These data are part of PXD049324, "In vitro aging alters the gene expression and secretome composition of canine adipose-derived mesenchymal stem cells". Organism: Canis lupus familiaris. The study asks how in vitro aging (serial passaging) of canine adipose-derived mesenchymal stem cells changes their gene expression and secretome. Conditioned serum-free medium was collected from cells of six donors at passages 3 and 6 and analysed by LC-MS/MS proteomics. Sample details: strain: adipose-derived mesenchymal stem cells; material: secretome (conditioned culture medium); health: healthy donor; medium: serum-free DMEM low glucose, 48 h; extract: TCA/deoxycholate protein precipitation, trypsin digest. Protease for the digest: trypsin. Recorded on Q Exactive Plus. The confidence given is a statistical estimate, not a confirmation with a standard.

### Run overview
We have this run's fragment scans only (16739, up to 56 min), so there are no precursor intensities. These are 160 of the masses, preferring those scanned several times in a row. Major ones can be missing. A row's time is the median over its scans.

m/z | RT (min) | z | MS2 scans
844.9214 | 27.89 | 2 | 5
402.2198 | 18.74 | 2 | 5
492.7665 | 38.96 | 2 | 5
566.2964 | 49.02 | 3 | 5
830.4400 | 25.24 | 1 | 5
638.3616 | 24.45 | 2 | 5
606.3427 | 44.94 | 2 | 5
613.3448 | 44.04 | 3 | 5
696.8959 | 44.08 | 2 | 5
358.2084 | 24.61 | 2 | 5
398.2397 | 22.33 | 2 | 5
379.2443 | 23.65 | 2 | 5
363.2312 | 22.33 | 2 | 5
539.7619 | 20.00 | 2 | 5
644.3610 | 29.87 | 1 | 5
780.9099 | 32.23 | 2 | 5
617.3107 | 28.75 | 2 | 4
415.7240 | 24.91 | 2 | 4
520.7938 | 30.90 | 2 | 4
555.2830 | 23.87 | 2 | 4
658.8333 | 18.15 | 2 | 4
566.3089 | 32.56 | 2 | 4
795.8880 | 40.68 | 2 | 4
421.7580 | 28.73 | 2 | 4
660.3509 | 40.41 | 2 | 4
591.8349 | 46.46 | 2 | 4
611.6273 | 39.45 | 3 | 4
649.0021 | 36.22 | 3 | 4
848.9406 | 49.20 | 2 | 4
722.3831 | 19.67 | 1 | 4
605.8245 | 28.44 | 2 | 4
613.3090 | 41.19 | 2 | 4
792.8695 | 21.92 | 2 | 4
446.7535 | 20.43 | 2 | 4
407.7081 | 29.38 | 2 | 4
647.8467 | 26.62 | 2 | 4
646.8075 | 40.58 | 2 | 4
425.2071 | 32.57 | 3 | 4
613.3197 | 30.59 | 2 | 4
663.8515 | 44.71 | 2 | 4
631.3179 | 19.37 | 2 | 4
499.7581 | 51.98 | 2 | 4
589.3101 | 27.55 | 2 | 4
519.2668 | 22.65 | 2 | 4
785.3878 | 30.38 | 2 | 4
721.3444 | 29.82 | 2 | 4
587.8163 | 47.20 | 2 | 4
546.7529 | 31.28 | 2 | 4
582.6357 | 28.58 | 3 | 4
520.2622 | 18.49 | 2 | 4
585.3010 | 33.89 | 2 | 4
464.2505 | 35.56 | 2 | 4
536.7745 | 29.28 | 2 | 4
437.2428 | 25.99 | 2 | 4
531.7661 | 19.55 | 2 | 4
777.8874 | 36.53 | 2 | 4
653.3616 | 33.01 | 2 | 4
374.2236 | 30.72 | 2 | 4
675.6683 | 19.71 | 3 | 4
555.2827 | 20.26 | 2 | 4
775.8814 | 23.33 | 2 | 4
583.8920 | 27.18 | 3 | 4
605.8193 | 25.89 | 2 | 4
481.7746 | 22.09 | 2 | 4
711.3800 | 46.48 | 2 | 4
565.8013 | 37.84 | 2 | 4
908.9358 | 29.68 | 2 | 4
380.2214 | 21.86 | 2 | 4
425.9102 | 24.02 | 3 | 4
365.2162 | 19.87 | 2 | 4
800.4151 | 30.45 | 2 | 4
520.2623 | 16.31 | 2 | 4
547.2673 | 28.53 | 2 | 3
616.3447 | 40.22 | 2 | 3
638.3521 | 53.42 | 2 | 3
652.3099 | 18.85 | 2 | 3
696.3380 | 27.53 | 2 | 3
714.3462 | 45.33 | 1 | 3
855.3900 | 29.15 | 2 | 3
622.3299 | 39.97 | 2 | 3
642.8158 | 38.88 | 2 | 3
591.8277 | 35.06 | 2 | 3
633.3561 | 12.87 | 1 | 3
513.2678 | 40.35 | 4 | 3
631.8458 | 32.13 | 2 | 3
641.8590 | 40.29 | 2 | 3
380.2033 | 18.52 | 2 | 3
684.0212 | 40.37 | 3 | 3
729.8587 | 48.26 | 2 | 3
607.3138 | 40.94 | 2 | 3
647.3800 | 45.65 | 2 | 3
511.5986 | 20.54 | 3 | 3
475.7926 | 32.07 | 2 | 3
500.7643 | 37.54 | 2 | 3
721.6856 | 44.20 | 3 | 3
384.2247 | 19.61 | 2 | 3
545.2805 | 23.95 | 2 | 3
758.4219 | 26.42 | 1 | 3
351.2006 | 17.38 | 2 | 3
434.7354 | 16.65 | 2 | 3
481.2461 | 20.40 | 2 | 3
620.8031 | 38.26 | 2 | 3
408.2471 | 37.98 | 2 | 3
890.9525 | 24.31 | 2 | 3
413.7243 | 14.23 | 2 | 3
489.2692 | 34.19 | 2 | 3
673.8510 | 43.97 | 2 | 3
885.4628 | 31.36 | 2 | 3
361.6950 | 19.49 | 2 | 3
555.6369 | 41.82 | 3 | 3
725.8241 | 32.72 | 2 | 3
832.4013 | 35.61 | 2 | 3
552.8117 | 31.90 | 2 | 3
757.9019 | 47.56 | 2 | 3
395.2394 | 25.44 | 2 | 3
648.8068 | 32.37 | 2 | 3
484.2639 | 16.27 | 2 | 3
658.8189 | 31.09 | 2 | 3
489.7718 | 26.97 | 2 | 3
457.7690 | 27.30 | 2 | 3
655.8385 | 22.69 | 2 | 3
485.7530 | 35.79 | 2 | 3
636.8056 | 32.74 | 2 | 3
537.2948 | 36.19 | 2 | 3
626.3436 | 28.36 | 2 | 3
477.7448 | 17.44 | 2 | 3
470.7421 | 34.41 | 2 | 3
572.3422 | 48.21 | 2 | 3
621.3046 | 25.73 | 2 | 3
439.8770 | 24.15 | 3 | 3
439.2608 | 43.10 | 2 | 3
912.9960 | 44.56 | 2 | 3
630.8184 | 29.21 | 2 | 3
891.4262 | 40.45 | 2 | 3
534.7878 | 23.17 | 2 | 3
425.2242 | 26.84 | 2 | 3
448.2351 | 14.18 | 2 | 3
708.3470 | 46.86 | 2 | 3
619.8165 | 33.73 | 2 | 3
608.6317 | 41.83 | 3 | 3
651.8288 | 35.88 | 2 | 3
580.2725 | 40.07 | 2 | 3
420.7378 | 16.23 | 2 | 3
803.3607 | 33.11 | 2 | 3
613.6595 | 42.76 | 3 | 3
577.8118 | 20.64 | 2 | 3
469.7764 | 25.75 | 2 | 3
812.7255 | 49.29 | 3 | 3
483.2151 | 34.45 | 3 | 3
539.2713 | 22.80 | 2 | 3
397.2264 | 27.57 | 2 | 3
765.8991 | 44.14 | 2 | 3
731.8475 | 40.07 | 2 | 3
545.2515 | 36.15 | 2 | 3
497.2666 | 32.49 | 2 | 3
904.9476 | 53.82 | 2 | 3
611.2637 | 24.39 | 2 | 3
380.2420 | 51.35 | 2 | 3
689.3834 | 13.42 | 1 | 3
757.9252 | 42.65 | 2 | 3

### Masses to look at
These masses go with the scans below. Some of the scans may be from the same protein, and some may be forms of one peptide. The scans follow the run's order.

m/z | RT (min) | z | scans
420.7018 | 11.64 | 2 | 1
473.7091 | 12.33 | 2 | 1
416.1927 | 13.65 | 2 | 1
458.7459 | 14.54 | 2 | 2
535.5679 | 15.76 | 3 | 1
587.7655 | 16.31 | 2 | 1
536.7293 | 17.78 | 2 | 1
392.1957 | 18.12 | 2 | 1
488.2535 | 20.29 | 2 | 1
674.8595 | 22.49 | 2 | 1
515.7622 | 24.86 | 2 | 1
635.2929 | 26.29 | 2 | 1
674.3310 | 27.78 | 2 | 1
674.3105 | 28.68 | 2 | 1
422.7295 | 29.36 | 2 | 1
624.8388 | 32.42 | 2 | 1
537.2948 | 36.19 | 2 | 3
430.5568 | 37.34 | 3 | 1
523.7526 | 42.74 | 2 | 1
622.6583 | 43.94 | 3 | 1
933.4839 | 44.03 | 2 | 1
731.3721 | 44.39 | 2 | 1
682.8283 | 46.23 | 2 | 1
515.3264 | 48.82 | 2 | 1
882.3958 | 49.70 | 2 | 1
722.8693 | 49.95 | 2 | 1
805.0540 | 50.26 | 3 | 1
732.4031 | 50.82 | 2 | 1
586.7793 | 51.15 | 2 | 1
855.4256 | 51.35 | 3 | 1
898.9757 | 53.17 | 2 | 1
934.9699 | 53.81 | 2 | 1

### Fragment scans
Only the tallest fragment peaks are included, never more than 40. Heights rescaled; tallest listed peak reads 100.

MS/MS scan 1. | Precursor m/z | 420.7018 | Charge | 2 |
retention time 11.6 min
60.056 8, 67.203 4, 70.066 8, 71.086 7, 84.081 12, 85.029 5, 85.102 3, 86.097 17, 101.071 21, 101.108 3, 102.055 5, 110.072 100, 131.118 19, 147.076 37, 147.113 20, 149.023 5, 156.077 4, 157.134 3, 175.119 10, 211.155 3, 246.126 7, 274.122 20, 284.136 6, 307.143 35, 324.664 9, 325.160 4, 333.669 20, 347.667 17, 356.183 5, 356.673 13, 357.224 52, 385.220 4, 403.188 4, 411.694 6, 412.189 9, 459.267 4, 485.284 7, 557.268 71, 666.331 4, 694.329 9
Peak assignments: 147.076 = y1, 284.136 = y2, 385.220 = b3, 557.268 = b5, 694.329 = b6, 347.667 = b6 2+, 357.224 = a3, 666.331 = a6, 411.694 = p-H2O 2+, 412.189 = p-NH3 2+, 101.071 = Q immonium, 102.055 = E immonium, 110.072 = H immonium
Top hit: RVEGDHQ
Assignment confidence: moderate

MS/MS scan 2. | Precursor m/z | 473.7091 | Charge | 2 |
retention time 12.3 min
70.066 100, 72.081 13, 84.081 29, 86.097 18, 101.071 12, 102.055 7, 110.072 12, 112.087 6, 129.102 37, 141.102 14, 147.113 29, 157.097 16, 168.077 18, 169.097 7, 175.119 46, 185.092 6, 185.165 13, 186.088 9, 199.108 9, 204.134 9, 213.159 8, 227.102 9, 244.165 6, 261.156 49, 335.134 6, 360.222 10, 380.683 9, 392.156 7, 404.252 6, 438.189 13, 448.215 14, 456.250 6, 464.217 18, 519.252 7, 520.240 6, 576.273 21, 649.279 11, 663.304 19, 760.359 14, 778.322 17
Peak assignments: 175.119 = y1, 520.240 = y4, 649.279 = y5, 778.322 = y6, 438.189 = y7 2+, 169.097 = b2, 141.102 = a2, 70.066 = P immonium, 102.055 = E immonium, 112.087 = R-NH3 immonium
Top hit: APEEEESR
Assignment confidence: very high

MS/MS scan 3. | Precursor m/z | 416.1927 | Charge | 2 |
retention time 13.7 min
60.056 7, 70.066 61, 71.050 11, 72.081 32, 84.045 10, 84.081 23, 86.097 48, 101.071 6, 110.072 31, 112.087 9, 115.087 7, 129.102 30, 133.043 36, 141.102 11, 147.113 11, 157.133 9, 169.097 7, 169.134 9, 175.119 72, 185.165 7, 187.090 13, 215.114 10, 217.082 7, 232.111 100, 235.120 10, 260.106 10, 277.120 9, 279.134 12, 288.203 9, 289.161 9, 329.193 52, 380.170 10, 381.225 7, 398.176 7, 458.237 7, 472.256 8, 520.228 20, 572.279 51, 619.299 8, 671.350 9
Peak assignments: 175.119 = y1, 329.193 = y3, 458.237 = y4, 572.279 = y5, 671.350 = y6, 260.106 = b2, 215.114 = y2-NH3, 133.043 = a1, 232.111 = a2, 70.066 = P immonium, 72.081 = V immonium, 84.045 = E-H2O immonium, 112.087 = R-NH3 immonium
Top hit: C[Carbamidomethyl]VNEPGR
Assignment confidence: very high

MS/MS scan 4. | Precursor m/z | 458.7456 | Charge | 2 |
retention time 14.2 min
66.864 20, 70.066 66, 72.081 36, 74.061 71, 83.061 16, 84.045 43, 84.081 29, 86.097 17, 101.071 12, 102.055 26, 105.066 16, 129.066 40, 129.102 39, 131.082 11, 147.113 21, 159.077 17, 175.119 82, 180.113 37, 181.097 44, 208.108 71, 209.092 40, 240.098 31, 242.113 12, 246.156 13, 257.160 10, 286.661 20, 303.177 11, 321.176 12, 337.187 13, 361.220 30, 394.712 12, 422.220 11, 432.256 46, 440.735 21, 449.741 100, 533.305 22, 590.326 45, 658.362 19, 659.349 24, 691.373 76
Peak assignments: 175.119 = y1, 361.220 = y3, 432.256 = y4, 533.305 = y5, 590.326 = y6, 691.373 = y7, 257.160 = y2-NH3, 286.661 = y6-H2O 2+, 337.187 = y7-H2O 2+, 208.108 = b2-H2O, 209.092 = b2-NH3, 101.071 = a1, 449.741 = p-H2O 2+, 131.082 = internal-TG-CO, 159.077 = internal-TG, 70.066 = P immonium, 72.081 = V immonium, 74.061 = T immonium, 84.045 = Q-NH3 immonium
Top hit: QPTGTASVR
Assignment confidence: very high

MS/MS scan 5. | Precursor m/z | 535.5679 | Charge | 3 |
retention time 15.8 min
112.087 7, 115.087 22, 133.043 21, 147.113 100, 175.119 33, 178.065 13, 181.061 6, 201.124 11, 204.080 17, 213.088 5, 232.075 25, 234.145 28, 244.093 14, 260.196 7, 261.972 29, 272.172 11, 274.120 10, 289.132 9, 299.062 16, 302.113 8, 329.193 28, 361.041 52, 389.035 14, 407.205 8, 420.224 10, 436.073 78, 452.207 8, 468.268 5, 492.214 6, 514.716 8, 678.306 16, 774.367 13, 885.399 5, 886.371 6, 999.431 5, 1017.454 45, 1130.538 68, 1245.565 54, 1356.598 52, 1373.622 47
Peak assignments: 175.119 = y1, 329.193 = y3, 774.367 = y6, 452.207 = y7 2+, 1017.454 = y8, 1130.538 = y9, 1245.565 = y10, 1373.622 = y11, 232.075 = b2, 468.268 = y4-NH3, 885.399 = y7-H2O, 1356.598 = y11-NH3, 678.306 = y11-H2O 2+, 204.080 = a2, 244.093 = internal-QD, 112.087 = R-NH3 immonium, 133.043 = C(cam) immonium
Top hit: AC[Carbamidomethyl]QDINEC[Carbamidomethyl]ERPGR
Assignment confidence: very high

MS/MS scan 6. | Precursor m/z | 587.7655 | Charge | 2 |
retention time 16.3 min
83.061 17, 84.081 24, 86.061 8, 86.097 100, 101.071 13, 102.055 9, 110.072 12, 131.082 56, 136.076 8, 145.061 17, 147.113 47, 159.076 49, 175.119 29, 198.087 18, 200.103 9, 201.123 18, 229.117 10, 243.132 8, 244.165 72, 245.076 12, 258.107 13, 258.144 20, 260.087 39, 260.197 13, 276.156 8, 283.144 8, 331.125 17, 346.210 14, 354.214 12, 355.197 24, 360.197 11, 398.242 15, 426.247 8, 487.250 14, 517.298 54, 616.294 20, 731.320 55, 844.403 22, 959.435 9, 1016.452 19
Peak assignments: 147.113 = y1, 244.165 = y2, 487.250 = y4, 616.294 = y5, 731.320 = y6, 844.403 = y7, 959.435 = y8, 1016.452 = y9, 159.076 = b2, 331.125 = b4, 354.214 = y3-H2O, 355.197 = y3-NH3, 198.087 = b3-H2O, 131.082 = a2, 145.061 = internal-SG, 201.123 = internal-DL-CO, 229.117 = internal-DL, 245.076 = internal-DE, 260.087 = internal-SGD, 84.081 = K-NH3 immonium, 86.097 = L/I immonium, 101.071 = Q immonium, 102.055 = E immonium
Top hit: ASGDLDEDQPK
Assignment confidence: very high

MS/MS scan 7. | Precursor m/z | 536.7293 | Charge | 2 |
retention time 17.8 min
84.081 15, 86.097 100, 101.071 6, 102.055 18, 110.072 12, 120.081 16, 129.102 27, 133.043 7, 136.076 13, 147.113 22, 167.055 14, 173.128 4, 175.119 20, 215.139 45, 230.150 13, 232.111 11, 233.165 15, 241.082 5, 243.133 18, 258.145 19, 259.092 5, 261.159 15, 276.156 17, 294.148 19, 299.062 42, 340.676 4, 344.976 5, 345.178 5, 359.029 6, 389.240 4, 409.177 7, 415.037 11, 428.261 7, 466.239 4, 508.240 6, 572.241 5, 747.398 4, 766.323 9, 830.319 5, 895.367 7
Peak assignments: 147.113 = y1, 294.148 = y2, 409.177 = y3, 572.241 = y4, 830.319 = y6, 243.133 = b2, 129.102 = y1-H2O, 230.150 = y2-CH4SO, 345.178 = y3-CH4SO, 508.240 = y4-CH4SO, 766.323 = y6-CH4SO, 895.367 = y7-CH4SO, 215.139 = a2, 84.081 = K-NH3 immonium, 86.097 = L/I immonium, 102.055 = E immonium, 136.076 = Y immonium
Top hit: LEEEYDM[Oxidation]K
Assignment confidence: very high

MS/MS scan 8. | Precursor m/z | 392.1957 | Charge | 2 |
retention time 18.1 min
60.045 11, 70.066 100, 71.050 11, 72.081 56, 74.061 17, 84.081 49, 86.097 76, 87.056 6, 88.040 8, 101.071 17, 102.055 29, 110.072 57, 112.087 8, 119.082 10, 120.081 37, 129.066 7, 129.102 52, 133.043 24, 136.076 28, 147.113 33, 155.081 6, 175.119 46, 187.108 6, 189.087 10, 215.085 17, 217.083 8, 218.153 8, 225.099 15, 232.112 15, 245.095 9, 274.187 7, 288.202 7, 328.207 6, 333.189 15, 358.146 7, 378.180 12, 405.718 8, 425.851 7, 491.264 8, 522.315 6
Peak assignments: -
Top hit: unknown

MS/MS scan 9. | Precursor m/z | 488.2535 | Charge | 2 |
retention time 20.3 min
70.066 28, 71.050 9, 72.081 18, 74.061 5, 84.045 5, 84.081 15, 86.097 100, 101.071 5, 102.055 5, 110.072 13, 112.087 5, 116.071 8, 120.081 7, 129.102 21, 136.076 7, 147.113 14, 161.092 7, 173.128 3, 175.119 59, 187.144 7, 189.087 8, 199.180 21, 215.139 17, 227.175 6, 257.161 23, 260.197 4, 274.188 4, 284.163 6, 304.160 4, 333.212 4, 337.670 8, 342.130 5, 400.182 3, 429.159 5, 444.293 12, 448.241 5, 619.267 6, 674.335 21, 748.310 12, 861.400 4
Peak assignments: 147.113 = y1, 333.212 = y3, 448.241 = y4, 674.335 = y6, 337.670 = y6 2+, 189.087 = b2, 129.102 = y1-H2O, 284.163 = b3-H2O, 161.092 = a2, 187.144 = internal-TL-CO, 215.139 = internal-TL, 342.130 = internal-PED, 429.159 = internal-PEDS, 70.066 = P immonium, 72.081 = V immonium, 74.061 = T immonium, 84.045 = E-H2O immonium, 84.081 = K-NH3 immonium, 86.097 = L/I immonium, 102.055 = E immonium
Top hit: STLPEDSVK
Assignment confidence: very high

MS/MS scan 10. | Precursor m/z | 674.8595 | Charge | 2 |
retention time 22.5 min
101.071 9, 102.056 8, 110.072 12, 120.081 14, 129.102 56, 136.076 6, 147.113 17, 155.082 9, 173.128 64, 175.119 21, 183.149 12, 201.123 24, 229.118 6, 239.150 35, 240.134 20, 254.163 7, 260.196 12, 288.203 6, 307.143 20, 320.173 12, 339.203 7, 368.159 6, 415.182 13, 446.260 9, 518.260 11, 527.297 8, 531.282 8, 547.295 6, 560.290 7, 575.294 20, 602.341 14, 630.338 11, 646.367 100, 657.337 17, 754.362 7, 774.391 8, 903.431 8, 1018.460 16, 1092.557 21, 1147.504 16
Peak assignments: 147.113 = y1, 754.362 = y6, 1092.557 = y9, 129.102 = y1-H2O, 239.150 = b2-H2O, 240.134 = b2-NH3, 101.071 = a1, 102.056 = E immonium, 120.081 = F immonium
Top hit: QKPIQTFTEEK
Assignment confidence: high

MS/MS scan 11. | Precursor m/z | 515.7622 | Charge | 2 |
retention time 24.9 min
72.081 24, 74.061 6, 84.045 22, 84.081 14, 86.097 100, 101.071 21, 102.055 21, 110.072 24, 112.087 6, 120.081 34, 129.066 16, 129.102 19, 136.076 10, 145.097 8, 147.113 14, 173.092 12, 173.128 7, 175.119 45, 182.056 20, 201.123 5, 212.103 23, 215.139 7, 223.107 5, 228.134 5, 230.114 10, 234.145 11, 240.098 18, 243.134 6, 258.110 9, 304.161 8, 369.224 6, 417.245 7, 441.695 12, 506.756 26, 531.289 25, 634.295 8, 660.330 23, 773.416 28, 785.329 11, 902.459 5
Peak assignments: 175.119 = y1, 304.161 = y2, 417.245 = y3, 531.289 = y4, 660.330 = y5, 773.416 = y6, 902.459 = y7, 258.110 = b2, 240.098 = b2-H2O, 101.071 = a1, 230.114 = a2, 506.756 = p-H2O 2+, 215.139 = internal-EL-CO, 228.134 = internal-NL, 243.134 = internal-EL, 84.045 = E-H2O immonium, 86.097 = L/I immonium, 102.055 = E immonium, 112.087 = R-NH3 immonium
Top hit: QELENLER
Assignment confidence: very high

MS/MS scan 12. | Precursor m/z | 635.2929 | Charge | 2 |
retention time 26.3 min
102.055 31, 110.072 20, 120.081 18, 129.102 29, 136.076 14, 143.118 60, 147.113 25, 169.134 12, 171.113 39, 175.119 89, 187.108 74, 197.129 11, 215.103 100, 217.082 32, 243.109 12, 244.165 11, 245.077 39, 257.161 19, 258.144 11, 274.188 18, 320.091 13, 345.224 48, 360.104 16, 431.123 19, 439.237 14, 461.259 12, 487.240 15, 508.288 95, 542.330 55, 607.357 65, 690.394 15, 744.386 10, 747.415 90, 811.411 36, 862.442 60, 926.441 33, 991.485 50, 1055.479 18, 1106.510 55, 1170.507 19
Peak assignments: 175.119 = y1, 274.188 = y2, 345.224 = y3, 508.288 = y4, 607.357 = y5, 811.411 = y7, 926.441 = y8, 1055.479 = y9, 1170.507 = y10, 215.103 = b2, 257.161 = y2-NH3, 690.394 = y6-CH4SO, 747.415 = y7-CH4SO, 862.442 = y8-CH4SO, 991.485 = y9-CH4SO, 1106.510 = y10-CH4SO, 187.108 = a2, 143.118 = internal-AV-CO, 171.113 = internal-AV, 217.082 = internal-DE-CO, 245.077 = internal-DE, 320.091 = internal-DGM[Oxidation], 360.104 = internal-DED, 102.055 = E immonium, 136.076 = Y immonium
Top hit: VDEDGM[Oxidation]VYAVR
Assignment confidence: very high

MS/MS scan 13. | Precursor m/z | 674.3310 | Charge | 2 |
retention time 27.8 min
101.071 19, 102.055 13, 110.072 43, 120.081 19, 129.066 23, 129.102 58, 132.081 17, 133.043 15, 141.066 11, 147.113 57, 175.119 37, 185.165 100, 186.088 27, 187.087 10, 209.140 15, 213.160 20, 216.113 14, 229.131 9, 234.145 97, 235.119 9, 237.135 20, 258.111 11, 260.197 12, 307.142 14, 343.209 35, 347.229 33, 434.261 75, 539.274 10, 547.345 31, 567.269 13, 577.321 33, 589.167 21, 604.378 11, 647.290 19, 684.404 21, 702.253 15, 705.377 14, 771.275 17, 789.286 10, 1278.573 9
Peak assignments: 147.113 = y1, 234.145 = y2, 347.229 = y3, 434.261 = y4, 547.345 = y5, 684.404 = y6, 213.160 = b2, 129.102 = y1-H2O, 185.165 = a2, 186.088 = internal-GQ, 101.071 = Q immonium, 110.072 = H immonium
Top hit: LVDGQC[Trioxidation]HISLSK
Assignment confidence: high

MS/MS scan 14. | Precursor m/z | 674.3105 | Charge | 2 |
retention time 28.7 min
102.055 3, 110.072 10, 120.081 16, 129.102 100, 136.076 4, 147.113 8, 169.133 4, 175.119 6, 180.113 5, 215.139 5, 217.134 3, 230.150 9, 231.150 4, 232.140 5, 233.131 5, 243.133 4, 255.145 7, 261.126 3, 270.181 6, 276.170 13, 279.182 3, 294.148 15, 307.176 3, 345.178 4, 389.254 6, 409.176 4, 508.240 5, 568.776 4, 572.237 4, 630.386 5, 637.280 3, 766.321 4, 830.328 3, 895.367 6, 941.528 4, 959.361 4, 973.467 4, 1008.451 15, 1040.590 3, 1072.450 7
Relative to scan 7, the neutral mass is about 275.16 Da heavier. Shared peaks include that scan's y1, y2, y3, y4 and y6.
Peak assignments: 147.113 = y1, 294.148 = y2, 409.176 = y3, 572.237 = y4, 830.328 = y6, 959.361 = y7, 1072.450 = y8, 276.170 = b2, 389.254 = b3, 129.102 = y1-H2O, 230.150 = y2-CH4SO, 345.178 = y3-CH4SO, 508.240 = y4-CH4SO, 637.280 = y5-CH4SO, 766.321 = y6-CH4SO, 895.367 = y7-CH4SO, 1008.451 = y8-CH4SO, 102.055 = E immonium, 120.081 = F immonium, 136.076 = Y immonium
Top hit: FKLEEEYDM[Oxidation]K
Assignment confidence: very high

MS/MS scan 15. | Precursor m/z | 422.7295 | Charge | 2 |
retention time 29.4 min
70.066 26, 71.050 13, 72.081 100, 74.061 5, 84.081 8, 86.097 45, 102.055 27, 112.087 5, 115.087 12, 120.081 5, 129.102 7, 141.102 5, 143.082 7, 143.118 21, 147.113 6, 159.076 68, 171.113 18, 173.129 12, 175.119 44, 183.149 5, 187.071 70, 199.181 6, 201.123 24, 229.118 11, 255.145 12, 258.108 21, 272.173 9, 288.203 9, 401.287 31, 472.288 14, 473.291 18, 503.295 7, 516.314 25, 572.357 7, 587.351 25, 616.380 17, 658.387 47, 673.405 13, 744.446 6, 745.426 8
Peak assignments: 175.119 = y1, 288.203 = y2, 401.287 = y3, 516.314 = y4, 587.351 = y5, 658.387 = y6, 187.071 = b2, 258.108 = b3, 159.076 = a2, 115.087 = internal-AA-CO, 143.082 = internal-AA, 201.123 = internal-DL-CO, 229.118 = internal-DL, 86.097 = L/I immonium, 102.055 = E immonium, 112.087 = R-NH3 immonium
Top hit: GEAADLLR
Assignment confidence: very high

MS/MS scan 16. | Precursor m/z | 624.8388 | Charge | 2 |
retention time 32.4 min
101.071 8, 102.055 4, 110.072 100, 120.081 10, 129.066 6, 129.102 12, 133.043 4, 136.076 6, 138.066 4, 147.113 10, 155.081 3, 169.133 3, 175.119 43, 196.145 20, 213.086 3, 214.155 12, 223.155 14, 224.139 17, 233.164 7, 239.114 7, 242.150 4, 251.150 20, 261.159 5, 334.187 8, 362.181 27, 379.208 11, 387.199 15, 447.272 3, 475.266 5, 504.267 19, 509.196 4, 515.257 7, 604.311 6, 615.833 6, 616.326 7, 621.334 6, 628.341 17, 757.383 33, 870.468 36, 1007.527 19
Peak assignments: 175.119 = y1, 387.199 = y3, 515.257 = y4, 628.341 = y5, 757.383 = y6, 870.468 = y7, 1007.527 = y8, 504.267 = y8 2+, 242.150 = b2, 379.208 = b3, 621.334 = b5, 224.139 = b2-H2O, 362.181 = b3-NH3, 475.266 = b4-NH3, 604.311 = b5-NH3, 101.071 = a1, 214.155 = a2, 615.833 = p-H2O 2+, 616.326 = p-NH3 2+, 213.086 = internal-PD, 223.155 = internal-LH-CO, 251.150 = internal-LH, 102.055 = E immonium, 110.072 = H immonium
Top hit: QLHLELQPDR
Assignment confidence: very high

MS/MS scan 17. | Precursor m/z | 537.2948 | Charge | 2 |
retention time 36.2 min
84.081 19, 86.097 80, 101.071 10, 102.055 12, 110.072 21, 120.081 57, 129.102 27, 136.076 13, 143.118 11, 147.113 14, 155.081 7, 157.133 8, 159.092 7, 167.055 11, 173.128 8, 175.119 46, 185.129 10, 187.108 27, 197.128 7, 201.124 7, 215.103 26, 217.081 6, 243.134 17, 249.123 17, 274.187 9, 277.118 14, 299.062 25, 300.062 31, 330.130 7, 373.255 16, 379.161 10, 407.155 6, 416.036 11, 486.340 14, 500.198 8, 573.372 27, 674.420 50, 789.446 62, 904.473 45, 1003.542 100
Peak assignments: -
Top hit: no peptide assigned

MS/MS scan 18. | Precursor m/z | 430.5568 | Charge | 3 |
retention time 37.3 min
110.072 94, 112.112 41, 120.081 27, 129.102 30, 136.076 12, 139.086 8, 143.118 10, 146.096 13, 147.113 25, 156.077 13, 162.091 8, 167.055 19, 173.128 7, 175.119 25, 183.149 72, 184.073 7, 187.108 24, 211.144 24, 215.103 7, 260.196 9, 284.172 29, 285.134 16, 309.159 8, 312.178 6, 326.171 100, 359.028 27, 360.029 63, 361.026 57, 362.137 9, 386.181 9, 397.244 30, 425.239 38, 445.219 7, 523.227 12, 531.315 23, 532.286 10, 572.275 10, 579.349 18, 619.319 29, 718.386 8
Peak assignments: -
Top hit: unassigned

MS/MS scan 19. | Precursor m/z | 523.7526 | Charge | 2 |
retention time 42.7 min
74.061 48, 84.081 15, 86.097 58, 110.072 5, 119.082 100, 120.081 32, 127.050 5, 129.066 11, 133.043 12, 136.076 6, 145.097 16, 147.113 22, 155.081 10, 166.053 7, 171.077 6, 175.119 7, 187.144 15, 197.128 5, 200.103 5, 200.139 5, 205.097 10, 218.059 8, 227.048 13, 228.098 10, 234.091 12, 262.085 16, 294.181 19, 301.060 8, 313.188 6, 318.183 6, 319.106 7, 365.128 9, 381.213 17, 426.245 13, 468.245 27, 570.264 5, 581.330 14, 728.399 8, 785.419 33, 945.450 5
Peak assignments: 147.113 = y1, 294.181 = y2, 381.213 = y3, 468.245 = y4, 581.330 = y5, 728.399 = y6, 785.419 = y7, 945.450 = y8, 262.085 = b2, 319.106 = b3, 74.061 = a1, 234.091 = a2, 205.097 = internal-GF, 218.059 = internal-C[Carbamidomethyl]G, 318.183 = internal-GFL, 365.128 = internal-C[Carbamidomethyl]GF, 84.081 = K-NH3 immonium, 86.097 = L/I immonium, 120.081 = F immonium, 133.043 = C(cam) immonium
Top hit: TC[Carbamidomethyl]GFLSSFK
Assignment confidence: very high

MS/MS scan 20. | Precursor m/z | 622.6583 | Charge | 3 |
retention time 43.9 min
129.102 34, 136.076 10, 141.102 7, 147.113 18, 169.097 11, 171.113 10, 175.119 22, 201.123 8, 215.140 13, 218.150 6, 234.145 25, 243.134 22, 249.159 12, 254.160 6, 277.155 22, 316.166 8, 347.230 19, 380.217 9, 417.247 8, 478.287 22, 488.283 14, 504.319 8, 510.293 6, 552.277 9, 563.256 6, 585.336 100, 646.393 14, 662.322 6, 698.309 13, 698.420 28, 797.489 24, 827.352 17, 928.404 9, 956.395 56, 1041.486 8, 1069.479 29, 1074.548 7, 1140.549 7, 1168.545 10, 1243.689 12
Peak assignments: 175.119 = y1, 417.247 = y3, 488.283 = y4, 585.336 = y5, 698.420 = y6, 797.489 = y7, 254.160 = b2, 698.309 = b6, 827.352 = b7, 956.395 = b8, 1069.479 = b9, 1168.545 = b10, 928.404 = a8, 1041.486 = a9, 1140.549 = a10, 141.102 = internal-PA-CO, 169.097 = internal-PA, 215.140 = internal-EL-CO, 243.134 = internal-EL
Top hit: RPAEEDEELVLPALER
Assignment confidence: very high

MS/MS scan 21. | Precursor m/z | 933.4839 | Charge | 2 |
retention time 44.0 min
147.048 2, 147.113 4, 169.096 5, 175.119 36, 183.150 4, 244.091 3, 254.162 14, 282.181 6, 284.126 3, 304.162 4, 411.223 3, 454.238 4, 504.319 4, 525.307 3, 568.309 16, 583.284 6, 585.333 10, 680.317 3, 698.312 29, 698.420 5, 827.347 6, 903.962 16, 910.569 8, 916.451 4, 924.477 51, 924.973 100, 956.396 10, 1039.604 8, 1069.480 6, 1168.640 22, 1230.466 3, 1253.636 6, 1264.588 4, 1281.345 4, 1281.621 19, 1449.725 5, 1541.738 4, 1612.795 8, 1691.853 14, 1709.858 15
Same neutral mass as scan 20, in a different charge state and at about the same time. Shared peaks include that scan's b2, b6, b7, b8, b9, y1, y5 and y6.
Peak assignments: 175.119 = y1, 304.162 = y2, 585.333 = y5, 698.420 = y6, 910.569 = y8, 1039.604 = y9, 1168.640 = y10, 1612.795 = y14, 1709.858 = y15, 254.162 = b2, 454.238 = b4, 583.284 = b5, 698.312 = b6, 827.347 = b7, 956.396 = b8, 1069.480 = b9, 1281.621 = b11, 1449.725 = b13, 1691.853 = b15, 568.309 = y5-NH3, 1264.588 = b11-NH3, 1253.636 = a11, 924.477 = p-H2O 2+, 924.973 = p-NH3 2+, 169.096 = internal-PA, 282.181 = internal-LPA, 411.223 = internal-PALE
Top hit: RPAEEDEELVLPALER
Assignment confidence: very high

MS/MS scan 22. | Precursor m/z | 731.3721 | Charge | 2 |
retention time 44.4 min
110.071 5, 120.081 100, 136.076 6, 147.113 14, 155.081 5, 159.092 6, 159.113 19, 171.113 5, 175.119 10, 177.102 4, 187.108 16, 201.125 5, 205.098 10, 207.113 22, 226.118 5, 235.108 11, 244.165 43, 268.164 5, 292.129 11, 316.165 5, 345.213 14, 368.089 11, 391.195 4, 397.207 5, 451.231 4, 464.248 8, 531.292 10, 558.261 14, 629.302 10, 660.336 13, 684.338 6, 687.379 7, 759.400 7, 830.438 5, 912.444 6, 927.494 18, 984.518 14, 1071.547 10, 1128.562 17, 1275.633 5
Peak assignments: 147.113 = y1, 244.165 = y2, 345.213 = y3, 531.292 = y4, 660.336 = y5, 759.400 = y6, 830.438 = y7, 927.494 = y8, 464.248 = y8 2+, 984.518 = y9, 1071.547 = y10, 1128.562 = y11, 1275.633 = y12, 187.108 = b2, 391.195 = b4, 316.165 = b3-H2O, 159.113 = a2, 155.081 = internal-GP, 171.113 = internal-AV, 177.102 = internal-FG-CO, 205.098 = internal-FG, 207.113 = internal-SF-CO, 226.118 = internal-GPA, 235.108 = internal-SF, 268.164 = internal-PAV, 292.129 = internal-SFG, 397.207 = internal-PAVE, 684.338 = internal-PAVEWT, 120.081 = F immonium, 159.092 = W immonium
Top hit: VSFGSGPAVEWTPK
Assignment confidence: very high

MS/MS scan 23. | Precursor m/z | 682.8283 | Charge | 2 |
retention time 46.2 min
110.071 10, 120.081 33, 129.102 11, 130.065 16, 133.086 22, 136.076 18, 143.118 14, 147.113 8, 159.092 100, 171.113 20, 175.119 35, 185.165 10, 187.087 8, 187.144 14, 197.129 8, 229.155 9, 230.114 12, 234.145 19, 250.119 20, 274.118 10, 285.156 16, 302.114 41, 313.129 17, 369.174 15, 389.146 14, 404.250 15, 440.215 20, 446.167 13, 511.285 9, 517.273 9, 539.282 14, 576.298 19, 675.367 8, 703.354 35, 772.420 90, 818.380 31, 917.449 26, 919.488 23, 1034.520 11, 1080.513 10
Peak assignments: 147.113 = y1, 234.145 = y2, 404.250 = y4, 576.298 = y6, 675.367 = y7, 772.420 = y8, 919.488 = y9, 1034.520 = y10, 446.167 = b4, 129.102 = y1-H2O, 313.129 = b3-H2O, 143.118 = internal-AV-CO, 171.113 = internal-AV, 197.129 = internal-PV, 274.118 = internal-SW, 302.114 = internal-WD, 369.174 = internal-PVGD, 389.146 = internal-SWD, 440.215 = internal-PVGDA, 539.282 = internal-PVGDAV, 120.081 = F immonium, 159.092 = W immonium
Top hit: GSWDFPVGDAVSK
Assignment confidence: very high

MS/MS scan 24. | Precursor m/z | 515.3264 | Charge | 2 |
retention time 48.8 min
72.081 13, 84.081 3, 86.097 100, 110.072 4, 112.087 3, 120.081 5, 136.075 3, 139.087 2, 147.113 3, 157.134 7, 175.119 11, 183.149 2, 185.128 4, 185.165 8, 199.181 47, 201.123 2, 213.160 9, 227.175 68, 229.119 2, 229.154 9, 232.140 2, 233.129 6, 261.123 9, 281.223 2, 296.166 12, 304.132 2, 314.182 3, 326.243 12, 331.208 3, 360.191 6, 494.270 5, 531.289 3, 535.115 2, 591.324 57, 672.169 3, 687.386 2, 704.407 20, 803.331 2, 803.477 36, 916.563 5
Peak assignments: 175.119 = y1, 232.140 = y2, 331.208 = y3, 494.270 = y4, 591.324 = y5, 296.166 = y5 2+, 704.407 = y6, 803.477 = y7, 916.563 = y8, 227.175 = b2, 326.243 = b3, 314.182 = y3-NH3, 687.386 = y6-NH3, 199.181 = a2, 185.165 = internal-LV-CO, 213.160 = internal-LV, 233.129 = internal-PY-CO, 261.123 = internal-PY, 360.191 = internal-PYV, 72.081 = V immonium, 86.097 = L/I immonium, 112.087 = R-NH3 immonium, 136.075 = Y immonium
Top hit: ILVLPYVGR
Assignment confidence: very high

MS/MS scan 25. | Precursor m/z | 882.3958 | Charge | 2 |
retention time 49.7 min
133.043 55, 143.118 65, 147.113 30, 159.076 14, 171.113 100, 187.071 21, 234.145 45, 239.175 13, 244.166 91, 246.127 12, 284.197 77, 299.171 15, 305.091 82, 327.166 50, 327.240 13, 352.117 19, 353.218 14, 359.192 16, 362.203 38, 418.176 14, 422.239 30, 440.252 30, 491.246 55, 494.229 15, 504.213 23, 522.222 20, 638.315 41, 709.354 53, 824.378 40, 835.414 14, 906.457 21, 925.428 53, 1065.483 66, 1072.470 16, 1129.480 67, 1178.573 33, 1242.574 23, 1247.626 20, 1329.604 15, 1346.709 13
Peak assignments: 147.113 = y1, 234.145 = y2, 362.203 = y3, 491.246 = y4, 638.315 = y5, 709.354 = y6, 824.378 = y7, 925.428 = y8, 1072.470 = y9, 1129.480 = y10, 1242.574 = y11, 1329.604 = y12, 171.113 = b2, 284.197 = b3, 522.222 = b5, 1065.483 = y10-CH4SO, 1178.573 = y11-CH4SO, 504.213 = b5-H2O, 143.118 = a2, 494.229 = a5, 159.076 = internal-DA-CO, 187.071 = internal-DA, 352.117 = internal-LC[Trioxidation]S
Top hit: AVLC[Trioxidation]SLGM[Oxidation]TDAFEQSK
Assignment confidence: high

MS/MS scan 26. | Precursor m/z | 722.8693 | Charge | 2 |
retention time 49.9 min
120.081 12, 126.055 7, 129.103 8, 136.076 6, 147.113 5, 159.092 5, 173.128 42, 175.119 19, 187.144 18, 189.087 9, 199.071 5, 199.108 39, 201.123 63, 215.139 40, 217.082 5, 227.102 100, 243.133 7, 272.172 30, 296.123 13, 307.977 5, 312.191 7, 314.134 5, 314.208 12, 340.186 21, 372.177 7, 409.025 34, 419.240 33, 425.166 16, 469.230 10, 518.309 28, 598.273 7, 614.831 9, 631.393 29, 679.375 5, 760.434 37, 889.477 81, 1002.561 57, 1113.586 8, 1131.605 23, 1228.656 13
Peak assignments: 175.119 = y1, 272.172 = y2, 419.240 = y3, 518.309 = y4, 631.393 = y5, 760.434 = y6, 889.477 = y7, 1002.561 = y8, 1131.605 = y9, 1228.656 = y10, 614.831 = y10 2+, 217.082 = b2, 314.134 = b3, 1113.586 = y9-H2O, 199.071 = b2-H2O, 296.123 = b3-H2O, 425.166 = b4-H2O, 189.087 = a2, 199.108 = internal-PE-CO, 215.139 = internal-EI-CO, 227.102 = internal-PE, 243.133 = internal-EI, 340.186 = internal-PEI, 372.177 = internal-EIE, 469.230 = internal-PEIE, 598.273 = internal-PEIEE, 120.081 = F immonium
Top hit: ESPEIEEIVFPR
Assignment confidence: very high

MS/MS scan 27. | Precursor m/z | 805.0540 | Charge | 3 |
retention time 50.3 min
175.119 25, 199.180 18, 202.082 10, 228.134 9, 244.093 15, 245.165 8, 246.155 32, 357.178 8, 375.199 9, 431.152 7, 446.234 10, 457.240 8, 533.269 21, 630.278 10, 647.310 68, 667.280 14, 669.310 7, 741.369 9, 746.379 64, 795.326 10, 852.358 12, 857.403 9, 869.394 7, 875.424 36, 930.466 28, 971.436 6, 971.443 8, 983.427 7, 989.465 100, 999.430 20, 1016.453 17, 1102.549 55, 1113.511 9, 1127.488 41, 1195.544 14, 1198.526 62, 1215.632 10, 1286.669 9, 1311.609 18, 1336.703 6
Peak assignments: 175.119 = y1, 246.155 = y2, 375.199 = y3, 446.234 = y4, 533.269 = y5, 647.310 = y6, 746.379 = y7, 875.424 = y8, 989.465 = y9, 1102.549 = y10, 1215.632 = y11, 1286.669 = y12, 202.082 = b3, 431.152 = b6, 667.280 = b8, 852.358 = b10, 999.430 = b11, 1127.488 = b12, 1198.526 = b13, 1311.609 = b14, 630.278 = y6-NH3, 971.436 = a11, 228.134 = internal-LN, 244.093 = internal-NE, 357.178 = internal-LNE
Top hit: SGGGGDVHQGFQALLNEVNSAEAR
Assignment confidence: very high

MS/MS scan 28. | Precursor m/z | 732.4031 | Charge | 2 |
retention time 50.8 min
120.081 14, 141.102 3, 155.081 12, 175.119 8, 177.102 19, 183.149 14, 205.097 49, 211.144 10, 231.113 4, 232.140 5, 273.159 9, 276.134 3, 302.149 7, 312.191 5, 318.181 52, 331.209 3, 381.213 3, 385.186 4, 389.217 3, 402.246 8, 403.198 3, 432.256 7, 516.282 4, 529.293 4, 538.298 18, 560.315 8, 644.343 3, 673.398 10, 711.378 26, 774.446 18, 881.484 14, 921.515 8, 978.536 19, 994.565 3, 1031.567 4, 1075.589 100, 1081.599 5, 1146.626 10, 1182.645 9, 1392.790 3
Peak assignments: 175.119 = y1, 232.140 = y2, 331.209 = y3, 432.256 = y4, 560.315 = y5, 673.398 = y6, 774.446 = y7, 921.515 = y8, 978.536 = y9, 1075.589 = y10, 538.298 = y10 2+, 1146.626 = y11, 205.097 = b2, 318.181 = b3, 389.217 = b4, 529.293 = y10-H2O 2+, 177.102 = a2, 155.081 = internal-PG, 302.149 = internal-PGF, 403.198 = internal-PGFT, 516.282 = internal-PGFTL, 644.343 = internal-PGFTLQ, 120.081 = F immonium
Top hit: GFLAPGFTLQTVGR
Assignment confidence: very high

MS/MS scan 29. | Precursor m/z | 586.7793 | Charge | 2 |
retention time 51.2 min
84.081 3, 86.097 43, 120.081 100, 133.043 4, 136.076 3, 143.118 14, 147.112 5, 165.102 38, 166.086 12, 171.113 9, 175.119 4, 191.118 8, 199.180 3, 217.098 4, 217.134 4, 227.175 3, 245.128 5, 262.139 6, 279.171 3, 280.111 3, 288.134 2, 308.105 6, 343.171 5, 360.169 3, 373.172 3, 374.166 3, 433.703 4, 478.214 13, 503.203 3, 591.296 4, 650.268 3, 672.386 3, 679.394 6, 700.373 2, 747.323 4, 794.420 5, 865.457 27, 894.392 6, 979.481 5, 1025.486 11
Peak assignments: 166.086 = y1, 279.171 = y2, 679.394 = y5, 794.420 = y6, 865.457 = y7, 1025.486 = y8, 308.105 = b2, 650.268 = b5, 747.323 = b6, 374.166 = b6 2+, 894.392 = b7, 280.111 = a2, 217.134 = internal-PF-CO, 245.128 = internal-PF, 343.171 = internal-ADR, 503.203 = internal-C[Carbamidomethyl]ADR, 86.097 = L/I immonium, 120.081 = F immonium, 133.043 = C(cam) immonium
Top hit: FC[Carbamidomethyl]ADRPFLF
Assignment confidence: very high

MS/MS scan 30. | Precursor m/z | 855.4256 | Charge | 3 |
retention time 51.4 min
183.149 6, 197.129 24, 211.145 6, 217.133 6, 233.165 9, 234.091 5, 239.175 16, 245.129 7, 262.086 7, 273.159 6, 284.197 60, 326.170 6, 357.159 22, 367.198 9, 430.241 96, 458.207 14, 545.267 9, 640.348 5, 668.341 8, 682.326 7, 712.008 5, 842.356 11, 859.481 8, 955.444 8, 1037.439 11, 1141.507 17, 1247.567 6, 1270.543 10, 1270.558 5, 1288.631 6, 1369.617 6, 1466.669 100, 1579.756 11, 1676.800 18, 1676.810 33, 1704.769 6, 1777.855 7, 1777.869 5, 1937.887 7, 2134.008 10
Peak assignments: 430.241 = y4, 545.267 = y5, 682.326 = y6, 842.356 = y7, 955.444 = y8, 1141.507 = y10, 1270.543 = y11, 1369.617 = y12, 1466.669 = y13, 1579.756 = y14, 1676.810 = y15, 1777.855 = y16, 1937.887 = y17, 2134.008 = y19, 284.197 = b3, 183.149 = internal-PL-CO, 197.129 = internal-PV, 211.145 = internal-PL, 217.133 = internal-FP-CO, 234.091 = internal-C[Carbamidomethyl]T-CO, 245.129 = internal-FP, 262.086 = internal-C[Carbamidomethyl]T, 326.170 = internal-PVE, 357.159 = internal-PVC[Carbamidomethyl], 458.207 = internal-PVC[Carbamidomethyl]T, 668.341 = internal-PVC[Carbamidomethyl]TPL
Top hit: GLLFPVC[Carbamidomethyl]TPLPVEGELC[Carbamidomethyl]HDPASR
Assignment confidence: very high

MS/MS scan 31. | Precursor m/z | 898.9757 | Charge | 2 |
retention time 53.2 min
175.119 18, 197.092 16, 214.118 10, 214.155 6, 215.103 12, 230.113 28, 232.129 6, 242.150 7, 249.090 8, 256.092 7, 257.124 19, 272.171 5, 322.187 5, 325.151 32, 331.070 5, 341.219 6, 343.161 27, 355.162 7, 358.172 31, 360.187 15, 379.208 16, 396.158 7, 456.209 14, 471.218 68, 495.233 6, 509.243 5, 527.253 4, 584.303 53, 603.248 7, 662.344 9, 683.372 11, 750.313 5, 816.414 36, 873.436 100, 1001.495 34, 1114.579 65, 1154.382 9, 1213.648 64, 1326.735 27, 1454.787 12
Peak assignments: 175.119 = y1, 322.187 = y2, 379.208 = y3, 662.344 = y5, 816.414 = y7, 873.436 = y8, 1001.495 = y9, 1114.579 = y10, 1213.648 = y11, 1326.735 = y12, 1454.787 = y13, 215.103 = b2, 343.161 = b3, 471.218 = b4, 584.303 = b5, 683.372 = b6, 197.092 = b2-H2O, 325.151 = b3-H2O, 214.155 = internal-QI-CO, 230.113 = internal-TQ, 242.150 = internal-QI, 257.124 = internal-QQ, 341.219 = internal-QIV, 358.172 = internal-TQQ, 495.233 = internal-PGPWG
Top hit: [Acetyl]-ATQQIVLQGPGPWGFR
Assignment confidence: very high

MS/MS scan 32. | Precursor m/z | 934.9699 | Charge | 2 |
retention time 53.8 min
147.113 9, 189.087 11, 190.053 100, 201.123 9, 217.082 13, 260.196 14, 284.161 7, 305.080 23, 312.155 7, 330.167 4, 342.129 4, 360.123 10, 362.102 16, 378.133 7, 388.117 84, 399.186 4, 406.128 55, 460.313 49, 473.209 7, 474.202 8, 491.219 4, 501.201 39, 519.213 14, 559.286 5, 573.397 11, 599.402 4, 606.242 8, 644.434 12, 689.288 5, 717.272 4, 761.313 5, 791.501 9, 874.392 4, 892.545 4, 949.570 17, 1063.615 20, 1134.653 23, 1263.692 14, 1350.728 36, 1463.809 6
Peak assignments: 147.113 = y1, 260.196 = y2, 460.313 = y4, 573.397 = y5, 644.434 = y6, 791.501 = y7, 892.545 = y8, 949.570 = y9, 1063.615 = y10, 1134.653 = y11, 1263.692 = y12, 1350.728 = y13, 1463.809 = y14, 190.053 = b1, 305.080 = b2, 406.128 = b3, 519.213 = b4, 606.242 = b5, 342.129 = b3-CH4SO, 388.117 = b3-H2O, 501.201 = b4-H2O, 717.272 = b6-H2O, 378.133 = a3, 491.219 = a4, 189.087 = internal-DT-CO, 201.123 = internal-LS, 217.082 = internal-DT, 312.155 = internal-DTL-H2O, 330.167 = internal-DTL
Top hit: [Acetyl]-M[Oxidation]DTLSEANGTFAISLLK
Assignment confidence: very high

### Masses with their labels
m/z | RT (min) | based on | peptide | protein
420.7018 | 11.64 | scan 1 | RVEGDHQ (uncertain) | TMOD2, if the peptide is right
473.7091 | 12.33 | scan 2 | APEEEESR | C4a anaphylatoxin (A0A8P0PB17)
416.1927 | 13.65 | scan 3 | C[Carbamidomethyl]VNEPGR | EFEMP2
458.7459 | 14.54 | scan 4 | QPTGTASVR | ADAMTS1
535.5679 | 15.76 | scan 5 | AC[Carbamidomethyl]QDINEC[Carbamidomethyl]ERPGR | LTBP1
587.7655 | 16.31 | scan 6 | ASGDLDEDQPK | LTBP1
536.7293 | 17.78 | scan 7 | LEEEYDM[Oxidation]K | SERPINB6
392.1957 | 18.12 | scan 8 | unknown | -
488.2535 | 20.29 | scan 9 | STLPEDSVK | CDH2
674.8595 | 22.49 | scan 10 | QKPIQTFTEEK | TMOD2
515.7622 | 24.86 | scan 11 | QELENLER | DKK3
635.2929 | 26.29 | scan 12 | VDEDGM[Oxidation]VYAVR | CDH2
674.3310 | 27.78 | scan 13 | LVDGQC[Trioxidation]HISLSK | C4a anaphylatoxin (A0A8P0PB17)
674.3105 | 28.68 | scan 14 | FKLEEEYDM[Oxidation]K | SERPINB6
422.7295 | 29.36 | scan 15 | GEAADLLR | Caveolae associated protein 1 (A0A8C0LYF2)
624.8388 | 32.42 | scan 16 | QLHLELQPDR | ADAMTS1
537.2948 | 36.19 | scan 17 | unknown | -
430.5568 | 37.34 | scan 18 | unknown | -
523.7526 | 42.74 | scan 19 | TC[Carbamidomethyl]GFLSSFK | SERPINB6
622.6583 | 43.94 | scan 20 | RPAEEDEELVLPALER | ADAMTS1
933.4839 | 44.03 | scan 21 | RPAEEDEELVLPALER | ADAMTS1
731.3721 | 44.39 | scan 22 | VSFGSGPAVEWTPK | ADAMTS1
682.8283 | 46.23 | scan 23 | GSWDFPVGDAVSK | C4a anaphylatoxin (A0A8P0PB17)
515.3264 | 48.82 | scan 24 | ILVLPYVGR | SERPINB6
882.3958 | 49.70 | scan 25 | AVLC[Trioxidation]SLGM[Oxidation]TDAFEQSK | SERPINB6
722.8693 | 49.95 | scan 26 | ESPEIEEIVFPR | CDH2
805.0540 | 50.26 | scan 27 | SGGGGDVHQGFQALLNEVNSAEAR | SERPINB6
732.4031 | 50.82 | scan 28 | GFLAPGFTLQTVGR | ADAMTS1
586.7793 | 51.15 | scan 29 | FC[Carbamidomethyl]ADRPFLF | SERPINB6
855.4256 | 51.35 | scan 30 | GLLFPVC[Carbamidomethyl]TPLPVEGELC[Carbamidomethyl]HDPASR | DKK3
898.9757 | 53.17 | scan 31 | [Acetyl]-ATQQIVLQGPGPWGFR | PDZ and LIM domain 1 (A0A8C0RG16)
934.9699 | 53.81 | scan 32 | [Acetyl]-M[Oxidation]DTLSEANGTFAISLLK | SERPINB6

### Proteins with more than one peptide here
- Scans 2, 13 and 23: 3 peptides of C4a anaphylatoxin (LOC481722, A0A8P0PB17). These scans cover residues 457-468, 1071-1083 and 1612-1619 of its 1898 residues.
- Scans 4, 16, 20, 21, 22 and 28: 5 peptides of ADAM metallopeptidase with thrombospondin type 1 motif 1 (ADAMTS1, A0A8P0SDQ1). These scans cover residues 46-61, 78-101, 223-231 and 617-630 of its 949 residues.
- Scans 5 and 6: 2 peptides of Latent-transforming growth factor beta-binding protein 1 (LTBP1, A0A8P0SBA8). These scans cover residues 1188-1200 and 1320-1330 of its 1708 residues.
- Scans 7, 14, 19, 24, 25, 27, 29 and 32: 8 peptides of Serpin B6 (SERPINB6, A0A8C0T7M8). These scans cover residues 21-37, 82-105, 119-127, 238-246, 294-319 and 370-378 of its 397 residues.
- Scans 9, 12 and 26: 3 peptides of Cadherin-2 (CDH2, A0A8I3NAG2). These scans cover residues 81-91 and 125-145 of its 906 residues.
- Scans 11 and 30: 2 peptides of Dickkopf-related protein 3 (DKK3, A0A8P0NAE2). These scans cover residues 286-308 and 380-387 of its 410 residues.